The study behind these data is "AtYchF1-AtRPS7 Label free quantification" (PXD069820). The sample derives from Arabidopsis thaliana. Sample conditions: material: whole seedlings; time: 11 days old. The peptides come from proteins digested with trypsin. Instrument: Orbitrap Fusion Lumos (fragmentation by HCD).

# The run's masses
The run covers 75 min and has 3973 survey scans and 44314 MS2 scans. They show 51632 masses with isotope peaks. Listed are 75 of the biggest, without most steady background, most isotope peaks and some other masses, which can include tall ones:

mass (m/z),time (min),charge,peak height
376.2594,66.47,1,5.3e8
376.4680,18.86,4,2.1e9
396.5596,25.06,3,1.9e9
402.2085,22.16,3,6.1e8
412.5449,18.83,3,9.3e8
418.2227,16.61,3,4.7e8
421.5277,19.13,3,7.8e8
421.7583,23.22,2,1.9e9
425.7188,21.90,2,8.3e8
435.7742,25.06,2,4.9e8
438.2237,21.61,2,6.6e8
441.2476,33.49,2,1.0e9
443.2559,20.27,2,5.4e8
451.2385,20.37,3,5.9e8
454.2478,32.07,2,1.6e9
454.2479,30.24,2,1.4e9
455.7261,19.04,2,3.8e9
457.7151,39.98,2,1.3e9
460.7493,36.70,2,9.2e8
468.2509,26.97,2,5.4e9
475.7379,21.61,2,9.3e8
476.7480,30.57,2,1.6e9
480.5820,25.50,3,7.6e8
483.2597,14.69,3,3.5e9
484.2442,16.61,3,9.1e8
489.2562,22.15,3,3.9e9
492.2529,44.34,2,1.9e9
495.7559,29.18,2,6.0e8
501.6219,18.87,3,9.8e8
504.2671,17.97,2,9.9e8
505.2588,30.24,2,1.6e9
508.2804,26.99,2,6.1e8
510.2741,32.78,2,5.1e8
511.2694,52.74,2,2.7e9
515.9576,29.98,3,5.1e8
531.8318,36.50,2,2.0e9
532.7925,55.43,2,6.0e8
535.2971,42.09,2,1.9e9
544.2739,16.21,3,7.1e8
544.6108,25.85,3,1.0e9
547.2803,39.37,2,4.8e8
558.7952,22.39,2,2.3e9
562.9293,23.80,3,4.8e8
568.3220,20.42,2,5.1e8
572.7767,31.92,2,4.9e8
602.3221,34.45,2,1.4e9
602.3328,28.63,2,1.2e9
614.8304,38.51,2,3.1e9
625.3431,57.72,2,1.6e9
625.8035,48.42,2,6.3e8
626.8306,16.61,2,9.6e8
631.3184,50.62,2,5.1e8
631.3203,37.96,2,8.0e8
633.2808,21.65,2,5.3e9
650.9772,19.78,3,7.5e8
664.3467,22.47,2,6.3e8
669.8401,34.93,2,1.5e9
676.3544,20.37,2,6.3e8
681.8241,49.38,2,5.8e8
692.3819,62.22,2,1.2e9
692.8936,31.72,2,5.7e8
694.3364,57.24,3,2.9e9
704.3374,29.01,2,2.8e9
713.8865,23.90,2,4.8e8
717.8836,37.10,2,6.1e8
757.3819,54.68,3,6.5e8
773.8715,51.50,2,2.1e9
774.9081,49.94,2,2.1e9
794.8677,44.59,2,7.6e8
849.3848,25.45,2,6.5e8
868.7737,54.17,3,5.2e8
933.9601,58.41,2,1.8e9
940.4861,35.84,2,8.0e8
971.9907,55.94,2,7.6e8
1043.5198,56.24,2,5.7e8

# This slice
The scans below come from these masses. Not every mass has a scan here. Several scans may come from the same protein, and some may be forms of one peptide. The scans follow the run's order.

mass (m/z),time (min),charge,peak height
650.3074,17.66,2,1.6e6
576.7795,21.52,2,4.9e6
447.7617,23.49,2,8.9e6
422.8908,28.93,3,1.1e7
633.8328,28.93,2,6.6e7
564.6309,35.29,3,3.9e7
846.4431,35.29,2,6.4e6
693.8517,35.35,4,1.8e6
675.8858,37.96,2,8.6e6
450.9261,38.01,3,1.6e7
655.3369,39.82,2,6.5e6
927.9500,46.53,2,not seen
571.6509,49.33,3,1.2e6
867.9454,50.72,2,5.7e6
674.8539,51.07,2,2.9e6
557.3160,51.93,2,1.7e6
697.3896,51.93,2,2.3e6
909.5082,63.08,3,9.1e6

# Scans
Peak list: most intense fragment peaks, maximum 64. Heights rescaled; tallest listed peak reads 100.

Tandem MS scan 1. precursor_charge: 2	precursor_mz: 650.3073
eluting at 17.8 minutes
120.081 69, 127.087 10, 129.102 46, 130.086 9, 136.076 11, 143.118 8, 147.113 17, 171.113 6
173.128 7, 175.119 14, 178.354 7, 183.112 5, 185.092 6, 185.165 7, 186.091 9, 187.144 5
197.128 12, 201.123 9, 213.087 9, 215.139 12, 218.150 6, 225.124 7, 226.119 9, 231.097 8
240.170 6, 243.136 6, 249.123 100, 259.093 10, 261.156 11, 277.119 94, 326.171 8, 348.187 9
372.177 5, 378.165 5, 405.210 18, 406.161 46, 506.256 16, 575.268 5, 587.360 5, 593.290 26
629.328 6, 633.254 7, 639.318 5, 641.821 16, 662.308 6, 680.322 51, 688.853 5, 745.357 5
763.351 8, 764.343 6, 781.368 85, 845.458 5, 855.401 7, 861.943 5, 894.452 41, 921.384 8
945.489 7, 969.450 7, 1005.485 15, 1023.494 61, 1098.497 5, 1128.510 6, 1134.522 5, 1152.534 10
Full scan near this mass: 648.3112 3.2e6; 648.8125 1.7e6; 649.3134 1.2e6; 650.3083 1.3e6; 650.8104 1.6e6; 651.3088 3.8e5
Putative peptide: FEELTSSTGSNK (99%)
Fragment ions:
* 249.12 = a2
* 277.12 = b2
* 781.37 = y8
* 120.08 = immonium F
* 1023.49 = y10
* 680.32 = y7
* 406.16 = b3
* 129.10 = y1-H2O
* 894.45 = y9
* 593.29 = y6
* 405.21 = y4
* 147.11 = y1
* 506.26 = y5
* 1005.49 = y10-H2O
* 197.13 = int(LT-H2O)
* 215.14 = int(LT)
* 261.16 = y2
* 1152.53 = y11
* 259.09 = int(EE)
* 130.09 = y1-NH3
* 348.19 = y3
* 231.10 = int(EE-CO)
* 763.35 = y8-H2O
* 662.31 = y7-H2O
* 764.34 = y8-NH3
* 378.17 = a3
* 372.18 = int(EEL)
* 187.14 = int(LT-CO)
* 1134.52 = y11-H2O

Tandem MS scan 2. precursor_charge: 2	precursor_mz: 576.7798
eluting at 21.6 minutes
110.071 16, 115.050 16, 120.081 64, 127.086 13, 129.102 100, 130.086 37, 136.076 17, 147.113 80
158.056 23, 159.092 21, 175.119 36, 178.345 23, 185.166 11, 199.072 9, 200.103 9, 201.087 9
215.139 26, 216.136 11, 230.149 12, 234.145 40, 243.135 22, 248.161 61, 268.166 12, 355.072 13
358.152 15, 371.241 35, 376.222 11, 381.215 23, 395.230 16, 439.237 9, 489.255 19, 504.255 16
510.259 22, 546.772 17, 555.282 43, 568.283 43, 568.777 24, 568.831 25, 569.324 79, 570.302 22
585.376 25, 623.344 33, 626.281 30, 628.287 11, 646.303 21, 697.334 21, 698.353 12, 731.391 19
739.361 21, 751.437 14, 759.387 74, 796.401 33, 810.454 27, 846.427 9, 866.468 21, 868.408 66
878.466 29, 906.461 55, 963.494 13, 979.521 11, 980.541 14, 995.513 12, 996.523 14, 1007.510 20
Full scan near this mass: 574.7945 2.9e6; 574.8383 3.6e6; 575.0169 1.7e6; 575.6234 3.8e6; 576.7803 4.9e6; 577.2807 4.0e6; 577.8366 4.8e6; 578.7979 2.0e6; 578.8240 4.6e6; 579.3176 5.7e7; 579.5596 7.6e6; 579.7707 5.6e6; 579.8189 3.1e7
Putative peptide: [+43.0058]-NEDKLEFSK (90%)
Fragment ions:
* 129.10 = y1-H2O
* 147.11 = y1
* 120.08 = immonium F
* 234.15 = y2
* 130.09 = y1-NH3
* 623.34 = y5
* 626.28 = b5-NH3
* 158.06 = b1
* 381.22 = y3
* 510.26 = y4
* 866.47 = y7
* 489.26 = y8-H2O++
* 751.44 = y6
* 996.52 = y8 isotope
* 995.51 = y8
* 216.14 = y2-H2O
* 376.22 = y6++

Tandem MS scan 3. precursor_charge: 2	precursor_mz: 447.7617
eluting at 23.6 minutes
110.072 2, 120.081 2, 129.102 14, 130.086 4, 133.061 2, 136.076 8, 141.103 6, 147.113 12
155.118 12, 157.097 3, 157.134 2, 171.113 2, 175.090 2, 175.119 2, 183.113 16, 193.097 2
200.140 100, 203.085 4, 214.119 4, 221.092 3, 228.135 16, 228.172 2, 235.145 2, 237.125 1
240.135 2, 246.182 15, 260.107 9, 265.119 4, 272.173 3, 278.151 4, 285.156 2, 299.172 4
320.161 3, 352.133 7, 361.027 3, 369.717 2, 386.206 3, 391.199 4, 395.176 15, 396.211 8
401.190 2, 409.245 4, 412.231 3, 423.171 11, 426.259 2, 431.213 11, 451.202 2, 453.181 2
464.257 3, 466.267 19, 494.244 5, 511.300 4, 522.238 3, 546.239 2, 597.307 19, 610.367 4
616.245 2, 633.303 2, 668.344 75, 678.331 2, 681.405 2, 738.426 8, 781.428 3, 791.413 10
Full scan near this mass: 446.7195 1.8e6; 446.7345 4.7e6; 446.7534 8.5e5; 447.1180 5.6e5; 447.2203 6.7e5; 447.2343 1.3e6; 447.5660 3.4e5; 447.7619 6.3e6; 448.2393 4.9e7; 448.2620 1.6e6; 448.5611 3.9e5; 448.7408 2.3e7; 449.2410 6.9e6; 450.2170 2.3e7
Putative peptide: [+43.0058]-LGAVVHQK (40%); another sequence or form (60%)
Fragment ions:
* 129.10 = a1
* 147.11 = y1
* 738.43 = y7
* 130.09 = y1-NH3
* 511.30 = y4
* 214.12 = b2
* 610.37 = y5
* 412.23 = y3
* 157.10 = b1
* 285.16 = b3
* 681.41 = y6
* 369.72 = y7++
* 110.07 = immonium H

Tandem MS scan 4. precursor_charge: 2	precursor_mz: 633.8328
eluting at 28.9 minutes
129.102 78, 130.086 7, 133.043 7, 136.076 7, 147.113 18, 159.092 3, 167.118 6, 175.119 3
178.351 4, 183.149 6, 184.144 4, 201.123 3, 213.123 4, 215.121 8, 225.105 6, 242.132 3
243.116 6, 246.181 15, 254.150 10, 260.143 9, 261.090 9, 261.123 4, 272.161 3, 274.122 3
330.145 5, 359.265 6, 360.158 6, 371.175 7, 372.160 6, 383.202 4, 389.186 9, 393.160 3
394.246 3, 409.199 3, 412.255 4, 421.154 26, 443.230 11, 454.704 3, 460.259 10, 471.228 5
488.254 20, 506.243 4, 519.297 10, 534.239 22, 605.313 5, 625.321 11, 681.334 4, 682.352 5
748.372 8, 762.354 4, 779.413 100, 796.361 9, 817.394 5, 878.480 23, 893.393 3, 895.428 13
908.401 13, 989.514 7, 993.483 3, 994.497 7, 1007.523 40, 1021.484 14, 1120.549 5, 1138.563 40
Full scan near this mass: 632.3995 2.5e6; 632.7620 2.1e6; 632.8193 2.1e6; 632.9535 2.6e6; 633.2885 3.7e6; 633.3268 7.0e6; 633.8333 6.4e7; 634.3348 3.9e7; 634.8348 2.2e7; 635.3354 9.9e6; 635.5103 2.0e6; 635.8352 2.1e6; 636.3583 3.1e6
Putative peptide: KMEVPYC[+57.0215]IVK (99%)
Fragment ions:
* 779.41 = y6
* 129.10 = y1-H2O
* 1138.56 = y9
* 1007.52 = y8
* 421.15 = int(PYC[+57.0215])
* 878.48 = y7
* 534.24 = int(PYC[+57.0215]I)
* 488.25 = b4
* 147.11 = y1
* 246.18 = y2
* 1021.48 = b8
* 908.40 = b7
* 625.32 = p-NH3++
* 519.30 = y4
* 460.26 = a4
* 261.09 = int(ME)
* 260.14 = b2
* 389.19 = b3
* 748.37 = b6
* 371.18 = b3-H2O
* 989.51 = y8-H2O
* 130.09 = y1-NH3
* 133.04 = immonium C(cam)
* 136.08 = immonium Y
* 372.16 = b3-NH3
* 243.12 = b2-NH3
* 359.27 = y3
* 360.16 = int(MEV)
* 471.23 = b4-NH3
* 1120.55 = b9
* 261.12 = int(PY)
* 242.13 = b2-H2O
* 454.70 = b7++
* 274.12 = int(C[+57.0215]I)
* 993.48 = a8
Likely also present: GTIVVDNSSAFR [z=2] - y1 175.12, b3 272.16, y6 681.33, y7 796.36, y8 895.43, y9 994.50

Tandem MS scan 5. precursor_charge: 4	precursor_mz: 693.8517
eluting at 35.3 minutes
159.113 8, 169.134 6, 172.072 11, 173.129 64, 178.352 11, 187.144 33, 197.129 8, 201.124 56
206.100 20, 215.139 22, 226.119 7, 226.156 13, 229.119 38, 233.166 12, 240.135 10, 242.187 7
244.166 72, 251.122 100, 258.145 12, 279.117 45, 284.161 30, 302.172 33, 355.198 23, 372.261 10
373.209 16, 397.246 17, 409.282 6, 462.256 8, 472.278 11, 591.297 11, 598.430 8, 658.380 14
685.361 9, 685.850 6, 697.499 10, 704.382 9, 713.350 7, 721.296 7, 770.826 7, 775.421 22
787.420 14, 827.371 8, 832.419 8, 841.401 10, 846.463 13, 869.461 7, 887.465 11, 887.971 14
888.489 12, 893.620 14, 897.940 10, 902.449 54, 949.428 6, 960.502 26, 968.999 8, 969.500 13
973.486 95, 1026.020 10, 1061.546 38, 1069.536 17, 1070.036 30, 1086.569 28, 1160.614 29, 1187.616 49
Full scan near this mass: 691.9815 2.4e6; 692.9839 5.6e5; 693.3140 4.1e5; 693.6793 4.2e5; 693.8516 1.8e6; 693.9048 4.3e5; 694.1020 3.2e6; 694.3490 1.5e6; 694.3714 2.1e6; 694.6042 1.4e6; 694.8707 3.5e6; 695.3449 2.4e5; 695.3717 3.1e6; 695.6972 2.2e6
Putative peptide: MFLGSVSNYC[+57.0215]TNHAHC[+57.0215]PVVIIKPK (90%)
Fragment ions:
* 251.12 = a2
* 244.17 = y2
* 279.12 = b2
* 1070.04 = y18++ isotope
* 1069.54 = y18++
* 893.62 = y8
* 887.97 = y15++ isotope
* 969.50 = y16++ isotope
* 226.16 = y2-H2O
* 258.15 = int(LGS)
* 887.47 = y15++
* 240.14 = int(LGS-H2O)
* 372.26 = y3
* 1026.02 = y17++
* 697.50 = y6
* 969.00 = y16++
* 598.43 = y5
* 409.28 = int(PVVI)

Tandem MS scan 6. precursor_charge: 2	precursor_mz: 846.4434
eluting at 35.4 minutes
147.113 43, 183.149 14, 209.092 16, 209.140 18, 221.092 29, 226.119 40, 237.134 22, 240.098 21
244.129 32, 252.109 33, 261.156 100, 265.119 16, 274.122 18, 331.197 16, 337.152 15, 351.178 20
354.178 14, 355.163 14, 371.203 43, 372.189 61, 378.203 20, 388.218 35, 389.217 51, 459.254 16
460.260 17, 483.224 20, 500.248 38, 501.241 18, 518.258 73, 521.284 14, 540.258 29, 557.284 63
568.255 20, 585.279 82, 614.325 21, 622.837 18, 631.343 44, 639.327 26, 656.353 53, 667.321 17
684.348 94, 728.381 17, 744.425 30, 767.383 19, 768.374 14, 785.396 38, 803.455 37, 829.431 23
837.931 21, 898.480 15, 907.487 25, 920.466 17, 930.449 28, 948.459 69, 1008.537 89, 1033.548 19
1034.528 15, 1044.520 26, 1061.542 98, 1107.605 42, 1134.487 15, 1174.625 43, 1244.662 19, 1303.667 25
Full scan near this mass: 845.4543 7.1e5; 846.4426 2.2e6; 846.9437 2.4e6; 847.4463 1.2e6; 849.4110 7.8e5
Putative peptide: YGLNHVTYLIEQNK (99%)
Fragment ions:
* 261.16 = y2
* 1061.54 = b9
* 684.35 = b6
* 1008.54 = y8
* 585.28 = b5
* 518.26 = y4
* 948.46 = b8
* 557.28 = a5
* 372.19 = y3-NH3
* 656.35 = a6
* 389.22 = y3
* 631.34 = y5
* 1174.63 = b10
* 147.11 = y1
* 371.20 = y3-H2O
* 1107.61 = y9
* 500.25 = y4-H2O
* 785.40 = b7
* 252.11 = int(NH)
* 244.13 = y2-NH3
* 744.43 = y6
* 221.09 = b2
* 930.45 = b8-H2O
* 1044.52 = b9-NH3
* 907.49 = y7
* 1303.67 = b11
* 237.13 = int(HV)
* 837.93 = p-NH3++
* 378.20 = int(TYL)
* 568.26 = b5-NH3
* 351.18 = int(NHV)
* 767.38 = b7-H2O
* 1244.66 = y10
* 1033.55 = a9
* 209.14 = int(HV-CO)
* 622.84 = y10++
* 667.32 = b6-NH3
* 920.47 = a8
* 265.12 = int(TY)
* 768.37 = b7-NH3

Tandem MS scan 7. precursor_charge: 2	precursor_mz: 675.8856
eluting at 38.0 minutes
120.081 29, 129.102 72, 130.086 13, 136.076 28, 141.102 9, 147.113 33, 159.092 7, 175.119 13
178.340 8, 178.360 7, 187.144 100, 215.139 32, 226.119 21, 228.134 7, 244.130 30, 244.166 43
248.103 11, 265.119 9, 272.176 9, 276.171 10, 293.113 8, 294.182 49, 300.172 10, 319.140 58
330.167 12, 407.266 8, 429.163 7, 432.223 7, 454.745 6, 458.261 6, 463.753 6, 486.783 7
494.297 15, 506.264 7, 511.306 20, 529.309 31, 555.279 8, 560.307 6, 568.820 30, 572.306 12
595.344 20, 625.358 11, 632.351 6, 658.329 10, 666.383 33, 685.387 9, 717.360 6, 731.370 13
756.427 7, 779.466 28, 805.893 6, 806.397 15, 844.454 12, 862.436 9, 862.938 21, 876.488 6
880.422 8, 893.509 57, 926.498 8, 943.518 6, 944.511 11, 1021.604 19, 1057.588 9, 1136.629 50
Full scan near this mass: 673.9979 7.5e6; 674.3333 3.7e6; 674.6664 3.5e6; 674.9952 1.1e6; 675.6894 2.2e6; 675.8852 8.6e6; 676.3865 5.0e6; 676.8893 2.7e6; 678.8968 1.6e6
Putative peptide: TLDKNLATSLFK (99%)
Fragment ions:
* 187.14 = a2
* 129.10 = y1-H2O
* 893.51 = y8
* 1136.63 = y10
* 294.18 = y2
* 666.38 = y6
* 147.11 = y1
* 215.14 = b2
* 244.13 = int(DK)
* 568.82 = y10++
* 120.08 = immonium F
* 779.47 = y7
* 595.34 = y5
* 511.31 = y9++
* 1021.60 = y9
* 494.30 = y4
* 130.09 = y1-NH3
* 330.17 = b3
* 572.31 = b5
* 625.36 = y11++
* 944.51 = b9
* 685.39 = b6
* 1057.59 = b10
* 555.28 = b5-NH3
* 407.27 = y3
* 926.50 = b9-H2O
* 228.13 = int(NL)
* 756.43 = b7
* 876.49 = y8-NH3
* 560.31 = y10-NH3++
* 463.75 = b9-H2O++
* 458.26 = b4
Likely also present: FKELAQAYEVLSDPEKR [z=3] - y1 175.12, b2 276.17, y4 529.31, y6 731.37, y7 844.45, y8 943.52

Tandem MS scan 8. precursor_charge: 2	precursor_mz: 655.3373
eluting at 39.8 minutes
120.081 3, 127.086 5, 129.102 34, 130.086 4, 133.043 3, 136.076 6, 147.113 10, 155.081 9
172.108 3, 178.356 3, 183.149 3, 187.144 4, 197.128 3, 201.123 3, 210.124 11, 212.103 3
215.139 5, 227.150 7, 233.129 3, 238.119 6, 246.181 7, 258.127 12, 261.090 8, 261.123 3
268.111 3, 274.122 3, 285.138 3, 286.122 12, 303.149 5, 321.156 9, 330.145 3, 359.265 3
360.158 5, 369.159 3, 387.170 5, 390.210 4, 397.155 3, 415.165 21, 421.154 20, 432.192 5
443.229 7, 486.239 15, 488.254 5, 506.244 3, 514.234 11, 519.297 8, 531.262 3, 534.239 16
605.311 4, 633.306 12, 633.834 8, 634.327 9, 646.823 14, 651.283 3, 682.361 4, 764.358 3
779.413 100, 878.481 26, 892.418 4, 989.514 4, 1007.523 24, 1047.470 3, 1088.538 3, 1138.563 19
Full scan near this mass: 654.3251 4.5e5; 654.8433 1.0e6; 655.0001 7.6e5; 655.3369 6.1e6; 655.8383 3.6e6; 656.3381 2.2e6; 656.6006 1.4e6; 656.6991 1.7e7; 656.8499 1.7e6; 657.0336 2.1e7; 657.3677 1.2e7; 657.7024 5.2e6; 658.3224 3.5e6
Relative to scan 4, this peptide measures about 43.01 Da heavier. Shared peaks include scan 4's y1, y2, y3, y4, y6, y7, y8 and y9. Moved by the same mass: that scan's b2 to 303.15, b3 to 432.19, b4 to 531.26.
Putative peptide: [+43.0058]-KMEVPYC[+57.0215]IVK (80%); K[+43.0058]MEVPYC[+57.0215]IVK (5%)
Fragment ions, taking the likeliest candidate:
* 779.41 = y6
* 129.10 = y1-H2O
* 878.48 = y7
* 1007.52 = y8
* 415.17 = b3-NH3
* 421.15 = int(PYC[+57.0215])
* 1138.56 = y9
* 534.24 = int(PYC[+57.0215]I)
* 646.82 = p-NH3++
* 633.31 = int(PYC[+57.0215]IV)
* 286.12 = b2-NH3
* 514.23 = b4-NH3
* 147.11 = y1
* 261.09 = int(ME)
* 519.30 = y4
* 246.18 = y2
* 136.08 = immonium Y
* 432.19 = b3
* 360.16 = int(MEV)
* 303.15 = b2
* 130.09 = y1-NH3
* 682.36 = y5
* 989.51 = y8-H2O
* 390.21 = y6++
* 261.12 = int(PY)
* 285.14 = b2-H2O
* 531.26 = b4
* 359.27 = y3
* 1047.47 = b8-NH3
* 133.04 = immonium C(cam)
* 233.13 = int(PY-CO)
* 172.11 = b1
* 274.12 = int(C[+57.0215]I)
* 197.13 = int(VP)

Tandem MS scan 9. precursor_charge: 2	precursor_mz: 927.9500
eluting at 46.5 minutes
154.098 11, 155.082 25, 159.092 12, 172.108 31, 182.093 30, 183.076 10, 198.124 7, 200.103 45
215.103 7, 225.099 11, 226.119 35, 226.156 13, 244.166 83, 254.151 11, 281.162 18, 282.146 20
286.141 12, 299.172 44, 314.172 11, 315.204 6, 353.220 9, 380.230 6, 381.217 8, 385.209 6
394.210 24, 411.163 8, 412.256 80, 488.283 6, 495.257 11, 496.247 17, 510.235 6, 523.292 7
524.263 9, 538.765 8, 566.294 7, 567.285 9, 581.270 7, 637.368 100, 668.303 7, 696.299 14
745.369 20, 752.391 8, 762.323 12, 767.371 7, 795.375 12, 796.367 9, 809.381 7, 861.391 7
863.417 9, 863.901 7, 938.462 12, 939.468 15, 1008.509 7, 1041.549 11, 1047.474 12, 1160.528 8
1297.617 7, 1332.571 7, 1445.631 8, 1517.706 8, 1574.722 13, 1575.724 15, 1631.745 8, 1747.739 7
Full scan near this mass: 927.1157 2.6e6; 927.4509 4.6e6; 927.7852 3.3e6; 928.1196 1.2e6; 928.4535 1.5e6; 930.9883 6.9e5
Putative peptide: HSIDMETPVLEDALER (90%)
Fragment ions:
* 225.10 = b2
* 1041.55 = y9
* 1517.71 = y13
* 767.37 = b14-H2O++
* 488.28 = y4
Likely also present: QAVVDAVESGHIGGYSGDVWDPQPAPK [z=3] - b2 200.10, y2 244.17, b3 299.17, y3 315.20, y4 412.26, y6 637.37, y7 752.39

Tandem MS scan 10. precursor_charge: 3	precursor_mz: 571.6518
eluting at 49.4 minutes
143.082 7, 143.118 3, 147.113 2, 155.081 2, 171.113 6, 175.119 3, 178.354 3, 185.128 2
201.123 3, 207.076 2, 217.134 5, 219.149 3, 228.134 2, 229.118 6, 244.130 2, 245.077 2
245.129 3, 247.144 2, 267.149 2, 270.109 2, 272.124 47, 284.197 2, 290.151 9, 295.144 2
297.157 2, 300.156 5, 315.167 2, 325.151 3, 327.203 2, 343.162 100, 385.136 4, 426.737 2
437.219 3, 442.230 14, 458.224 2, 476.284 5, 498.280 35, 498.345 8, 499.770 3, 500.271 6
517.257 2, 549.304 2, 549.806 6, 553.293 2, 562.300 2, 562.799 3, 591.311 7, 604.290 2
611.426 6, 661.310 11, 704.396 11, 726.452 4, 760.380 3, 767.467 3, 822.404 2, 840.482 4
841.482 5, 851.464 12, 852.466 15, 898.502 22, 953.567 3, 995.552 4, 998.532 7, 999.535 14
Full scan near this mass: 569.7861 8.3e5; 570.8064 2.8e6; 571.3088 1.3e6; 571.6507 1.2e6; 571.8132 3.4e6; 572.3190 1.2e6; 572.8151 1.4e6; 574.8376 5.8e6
Putative peptide: ELKVELAGLVGSGPMGR (90%)
Fragment ions:
* 661.31 = y7
* 840.48 = b8
* 175.12 = y1
* 760.38 = y8
* 953.57 = b9
* 604.29 = y6
* 517.26 = y5
Likely also present: FPGDDIPIIR [z=2] - b2 245.13, y4 498.35, y5 611.43, y6 726.45, y7 841.48, y8 898.50, y9 995.55

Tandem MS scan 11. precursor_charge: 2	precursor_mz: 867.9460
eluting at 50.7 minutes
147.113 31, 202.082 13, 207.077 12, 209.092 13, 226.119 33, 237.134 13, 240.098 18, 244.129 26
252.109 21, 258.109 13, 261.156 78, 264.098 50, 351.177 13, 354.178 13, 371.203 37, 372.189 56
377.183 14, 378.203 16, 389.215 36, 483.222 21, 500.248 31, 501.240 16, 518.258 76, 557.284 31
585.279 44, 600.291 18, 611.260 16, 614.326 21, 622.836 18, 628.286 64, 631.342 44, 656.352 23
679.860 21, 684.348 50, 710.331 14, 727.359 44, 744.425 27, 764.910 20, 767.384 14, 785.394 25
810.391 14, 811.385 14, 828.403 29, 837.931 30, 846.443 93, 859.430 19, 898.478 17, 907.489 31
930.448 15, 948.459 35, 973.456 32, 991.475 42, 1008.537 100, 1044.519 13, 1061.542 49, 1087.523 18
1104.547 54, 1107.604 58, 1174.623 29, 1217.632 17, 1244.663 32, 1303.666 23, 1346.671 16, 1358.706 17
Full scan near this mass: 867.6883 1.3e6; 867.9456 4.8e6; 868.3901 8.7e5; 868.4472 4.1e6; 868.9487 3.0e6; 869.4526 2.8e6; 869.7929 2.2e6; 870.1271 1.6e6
Compared with scan 6, the neutral mass is about 43.01 Da heavier. Recurring here: that scan's y4, y5, y6, y7, y8, y9, y10 and y10++. Shifted by that mass: that scan's b2 to 264.10, b5 to 628.29, b6 to 727.36, b7 to 828.40, b9 to 1104.55.
Putative peptide: [+43.0058]-YGLNHVTYLIEQNK (85%); another sequence or form (15%)
Fragment ions:
* 1008.54 = y8
* 261.16 = y2
* 518.26 = y4
* 628.29 = b5
* 1107.60 = y9
* 372.19 = y3-NH3
* 1104.55 = b9
* 264.10 = b2
* 727.36 = b6
* 631.34 = y5
* 371.20 = y3-H2O
* 389.22 = y3
* 1244.66 = y10
* 973.46 = b8-H2O
* 500.25 = y4-H2O
* 147.11 = y1
* 907.49 = y7
* 828.40 = b7
* 744.43 = y6
* 244.13 = y2-NH3
* 679.86 = y11++
* 252.11 = int(NH)
* 764.91 = y13++
* 859.43 = p-NH3++
* 1087.52 = b9-NH3
* 600.29 = a5
* 622.84 = y10++
* 240.10 = int(EQ-H2O)
* 1358.71 = y11
* 1217.63 = b10
* 611.26 = b5-NH3
* 378.20 = int(TYL)
* 1346.67 = b11
* 710.33 = b6-NH3
* 810.39 = b7-H2O
* 377.18 = b3
* 258.11 = int(EQ)
* 237.13 = int(HV)
* 351.18 = int(NHV)
* 207.08 = b1

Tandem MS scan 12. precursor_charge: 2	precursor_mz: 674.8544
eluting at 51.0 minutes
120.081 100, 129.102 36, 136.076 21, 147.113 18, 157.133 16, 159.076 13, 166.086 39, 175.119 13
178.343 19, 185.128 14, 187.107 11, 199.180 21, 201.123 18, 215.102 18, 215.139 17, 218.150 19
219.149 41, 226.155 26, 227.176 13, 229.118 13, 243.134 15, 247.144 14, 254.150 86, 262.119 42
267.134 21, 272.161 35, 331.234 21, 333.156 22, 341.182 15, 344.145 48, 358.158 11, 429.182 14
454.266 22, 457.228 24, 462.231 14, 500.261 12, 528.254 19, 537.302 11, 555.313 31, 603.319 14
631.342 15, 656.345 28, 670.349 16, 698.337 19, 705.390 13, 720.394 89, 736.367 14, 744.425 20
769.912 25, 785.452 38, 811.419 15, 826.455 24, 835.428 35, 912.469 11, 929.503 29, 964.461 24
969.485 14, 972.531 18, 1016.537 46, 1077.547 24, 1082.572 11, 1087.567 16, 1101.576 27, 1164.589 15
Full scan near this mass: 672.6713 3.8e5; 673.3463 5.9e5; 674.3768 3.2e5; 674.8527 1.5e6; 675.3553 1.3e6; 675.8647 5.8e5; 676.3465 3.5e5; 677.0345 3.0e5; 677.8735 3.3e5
Putative peptide: ASIIEDPKDLTF (99%)
Fragment ions:
* 120.08 = immonium F
* 720.39 = y6
* 254.15 = b3-H2O
* 166.09 = y1
* 272.16 = b3
* 555.31 = int(PKDLT)
* 964.46 = y8
* 1077.55 = y9
* 454.27 = int(PKDL)
* 267.13 = y2
* 341.18 = int(DPK)
* 969.49 = b9
* 159.08 = b2
* 1082.57 = b10
* 358.16 = int(IED)

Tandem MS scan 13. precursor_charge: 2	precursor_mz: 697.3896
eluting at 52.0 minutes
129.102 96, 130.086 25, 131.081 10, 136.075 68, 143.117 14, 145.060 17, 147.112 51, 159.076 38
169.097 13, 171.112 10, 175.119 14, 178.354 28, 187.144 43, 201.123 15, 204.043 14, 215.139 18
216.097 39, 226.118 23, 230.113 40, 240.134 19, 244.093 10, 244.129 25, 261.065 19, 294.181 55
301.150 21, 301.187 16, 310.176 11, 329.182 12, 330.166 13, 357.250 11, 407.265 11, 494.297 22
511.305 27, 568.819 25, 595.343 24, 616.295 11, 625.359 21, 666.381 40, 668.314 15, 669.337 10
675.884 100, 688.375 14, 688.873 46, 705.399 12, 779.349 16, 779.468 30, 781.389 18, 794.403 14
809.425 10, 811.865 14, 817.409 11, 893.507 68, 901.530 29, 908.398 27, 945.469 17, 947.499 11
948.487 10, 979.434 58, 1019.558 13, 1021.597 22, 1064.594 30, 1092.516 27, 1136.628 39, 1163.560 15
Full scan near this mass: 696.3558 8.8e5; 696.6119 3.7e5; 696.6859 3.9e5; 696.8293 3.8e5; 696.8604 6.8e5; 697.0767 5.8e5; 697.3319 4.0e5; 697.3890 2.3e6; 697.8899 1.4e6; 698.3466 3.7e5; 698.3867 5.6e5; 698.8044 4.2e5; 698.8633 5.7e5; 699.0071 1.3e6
Against scan 7, the neutral mass is about 43.01 Da heavier. Recurring here: that scan's y6, y7, y8, y9, y9++, y10, y10++ and y11++.
Putative peptide: [+43.0058]-TLDKNLATSLFK (90%)
Fragment ions:
* 129.10 = y1-H2O
* 893.51 = y8
* 294.18 = y2
* 147.11 = y1
* 688.87 = p-NH3++
* 666.38 = y6
* 1136.63 = y10
* 779.47 = y7
* 511.31 = y9++
* 568.82 = y10++
* 130.09 = y1-NH3
* 595.34 = y5
* 494.30 = y4
* 1021.60 = y9
* 625.36 = y11++
* 240.13 = b2-H2O
* 145.06 = b1
* 688.38 = p-H2O++
* 407.27 = y3

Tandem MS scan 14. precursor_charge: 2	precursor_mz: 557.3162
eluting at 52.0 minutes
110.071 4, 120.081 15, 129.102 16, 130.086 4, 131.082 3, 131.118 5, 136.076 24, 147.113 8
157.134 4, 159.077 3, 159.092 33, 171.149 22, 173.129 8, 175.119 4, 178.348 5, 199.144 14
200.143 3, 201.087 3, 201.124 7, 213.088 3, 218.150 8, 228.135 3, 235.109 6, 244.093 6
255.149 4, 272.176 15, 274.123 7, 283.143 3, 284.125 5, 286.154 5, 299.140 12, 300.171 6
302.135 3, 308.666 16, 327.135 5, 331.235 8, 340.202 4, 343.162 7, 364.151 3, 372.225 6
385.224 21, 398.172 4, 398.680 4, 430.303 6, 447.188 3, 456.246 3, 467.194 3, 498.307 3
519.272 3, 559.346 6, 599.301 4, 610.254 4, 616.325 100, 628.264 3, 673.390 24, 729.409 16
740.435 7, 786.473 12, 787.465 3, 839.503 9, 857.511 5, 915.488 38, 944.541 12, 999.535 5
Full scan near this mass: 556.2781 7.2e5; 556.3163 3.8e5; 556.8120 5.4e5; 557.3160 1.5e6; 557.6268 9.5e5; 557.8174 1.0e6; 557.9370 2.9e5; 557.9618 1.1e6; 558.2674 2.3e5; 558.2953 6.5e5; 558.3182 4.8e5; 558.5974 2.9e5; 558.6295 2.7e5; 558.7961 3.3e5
Putative peptide: VVWLPALC[+57.0215]R (99%)
Fragment ions:
* 616.33 = y5
* 915.49 = y7
* 159.09 = immonium W
* 171.15 = a2
* 385.22 = b3
* 729.41 = y6
* 308.67 = y5++
* 272.18 = int(WL-CO)
* 199.14 = b2
* 274.12 = int(LC[+57.0215])
* 300.17 = int(WL)
* 286.15 = int(VW)
* 175.12 = y1
* 599.30 = y5-NH3
* 498.31 = b4
* 519.27 = y4

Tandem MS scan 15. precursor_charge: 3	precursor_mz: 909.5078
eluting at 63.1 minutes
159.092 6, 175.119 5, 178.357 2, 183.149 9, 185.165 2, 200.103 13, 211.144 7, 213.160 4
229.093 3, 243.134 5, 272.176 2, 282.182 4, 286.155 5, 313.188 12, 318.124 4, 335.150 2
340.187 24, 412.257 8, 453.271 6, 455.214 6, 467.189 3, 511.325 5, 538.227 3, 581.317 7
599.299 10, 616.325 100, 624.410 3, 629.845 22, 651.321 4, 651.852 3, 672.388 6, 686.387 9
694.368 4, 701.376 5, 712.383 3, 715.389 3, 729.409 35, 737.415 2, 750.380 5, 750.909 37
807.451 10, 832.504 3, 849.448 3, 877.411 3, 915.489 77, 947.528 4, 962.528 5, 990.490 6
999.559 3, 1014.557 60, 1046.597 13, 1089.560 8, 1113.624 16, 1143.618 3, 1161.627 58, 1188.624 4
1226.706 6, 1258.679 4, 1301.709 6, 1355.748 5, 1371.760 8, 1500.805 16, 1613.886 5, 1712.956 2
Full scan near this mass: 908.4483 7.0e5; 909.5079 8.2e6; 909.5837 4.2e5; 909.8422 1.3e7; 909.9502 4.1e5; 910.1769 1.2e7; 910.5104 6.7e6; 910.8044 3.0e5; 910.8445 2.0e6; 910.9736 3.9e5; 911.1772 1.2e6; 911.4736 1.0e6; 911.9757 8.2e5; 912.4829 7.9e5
Against scan 14, the neutral mass is about 1612.88 Da heavier. Shared peaks include that scan's y1, y5, y6 and y7.
Putative peptide: AQLVVIAHDVDPIELVVWLPALC[+57.0215]R (99%)
Fragment ions:
* 616.33 = y5
* 915.49 = y7
* 1014.56 = y8
* 1161.63 = b11
* 750.91 = b14++
* 729.41 = y6
* 340.19 = int(PIE)
* 629.85 = b12++
* 1500.81 = b14
* 1113.62 = y9
* 200.10 = b2
* 1046.60 = b10
* 313.19 = b3
* 807.45 = b15++
* 599.30 = y5-NH3
* 686.39 = b13++
* 183.15 = int(PI-CO)
* 412.26 = b4
* 1371.76 = b13
* 211.14 = int(PI)
* 581.32 = b11++
* 455.21 = int(DPIE)
* 1226.71 = y10
* 159.09 = immonium W
* 453.27 = int(PIEL)
* 175.12 = y1
* 1613.89 = b15
* 286.16 = int(VW)
* 511.33 = b5
* 1355.75 = y11
* 243.13 = int(IE)
* 947.53 = b9
* 1258.68 = b12
* 213.16 = int(LV)
* 282.18 = int(LPA)
* 318.12 = y2-NH3
* 1143.62 = b11-H2O
* 624.41 = b6
* 467.19 = int(HDVD)
* 999.56 = b18++
* 832.50 = b8
* 712.38 = y6-NH3
* 1712.96 = b16
* 185.17 = int(LV-CO)
* 335.15 = y2

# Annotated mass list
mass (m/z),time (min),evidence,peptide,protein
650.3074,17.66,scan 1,FEELTSSTGSNK,IQD32
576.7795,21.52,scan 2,[+43.0058]-NEDKLEFSK,RPL7AA (or a close relative)
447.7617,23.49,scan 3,[+43.0058]-LGAVVHQK (only a guess),"RPL7AA (or a close relative), if the peptide is right"
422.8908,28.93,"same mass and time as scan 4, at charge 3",KMEVPYC[+57.0215]IVK,RPL7AA (or a close relative)
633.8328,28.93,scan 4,KMEVPYC[+57.0215]IVK,RPL7AA (or a close relative)
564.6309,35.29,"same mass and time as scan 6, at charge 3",YGLNHVTYLIEQNK,RPL7AA (or a close relative)
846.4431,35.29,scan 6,YGLNHVTYLIEQNK,RPL7AA (or a close relative)
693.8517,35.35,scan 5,MFLGSVSNYC[+57.0215]TNHAHC[+57.0215]PVVIIKPK,F21M12.12
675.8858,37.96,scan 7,TLDKNLATSLFK,RPL7AA (or a close relative)
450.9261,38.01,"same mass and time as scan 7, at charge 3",TLDKNLATSLFK,RPL7AA (or a close relative)
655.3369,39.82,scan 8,[+43.0058]-KMEVPYC[+57.0215]IVK (site uncertain),RPL7AA (or a close relative)
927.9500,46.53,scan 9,HSIDMETPVLEDALER,CORI3
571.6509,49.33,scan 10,ELKVELAGLVGSGPMGR,EMB3003
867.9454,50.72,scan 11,[+43.0058]-YGLNHVTYLIEQNK,RPL7AA (or a close relative)
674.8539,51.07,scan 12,ASIIEDPKDLTF,EMB3003
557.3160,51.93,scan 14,VVWLPALC[+57.0215]R,RPL7AA (or a close relative)
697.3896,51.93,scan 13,[+43.0058]-TLDKNLATSLFK,RPL7AA (or a close relative)
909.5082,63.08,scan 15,AQLVVIAHDVDPIELVVWLPALC[+57.0215]R,RPL7AA (or a close relative)

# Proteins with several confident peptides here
- Scans 2, 4, 6, 7, 8, 11, 13, 14 and 15: 6 peptides of Large ribosomal subunit protein eL8z (RPL7AA, P49692). These scans cover residues 78-89, 129-176 and 200-208 of its 257 residues. Each could also come from a close relative. Scan 3 may belong here too.
- Scans 10 and 12: 2 peptides of Dihydrolipoyllysine-residue acetyltransferase component 5 of pyruvate dehydrogenase complex, chloroplastic (EMB3003, Q9C8P0). These scans cover residues 195-211 and 454-465 of its 465 residues.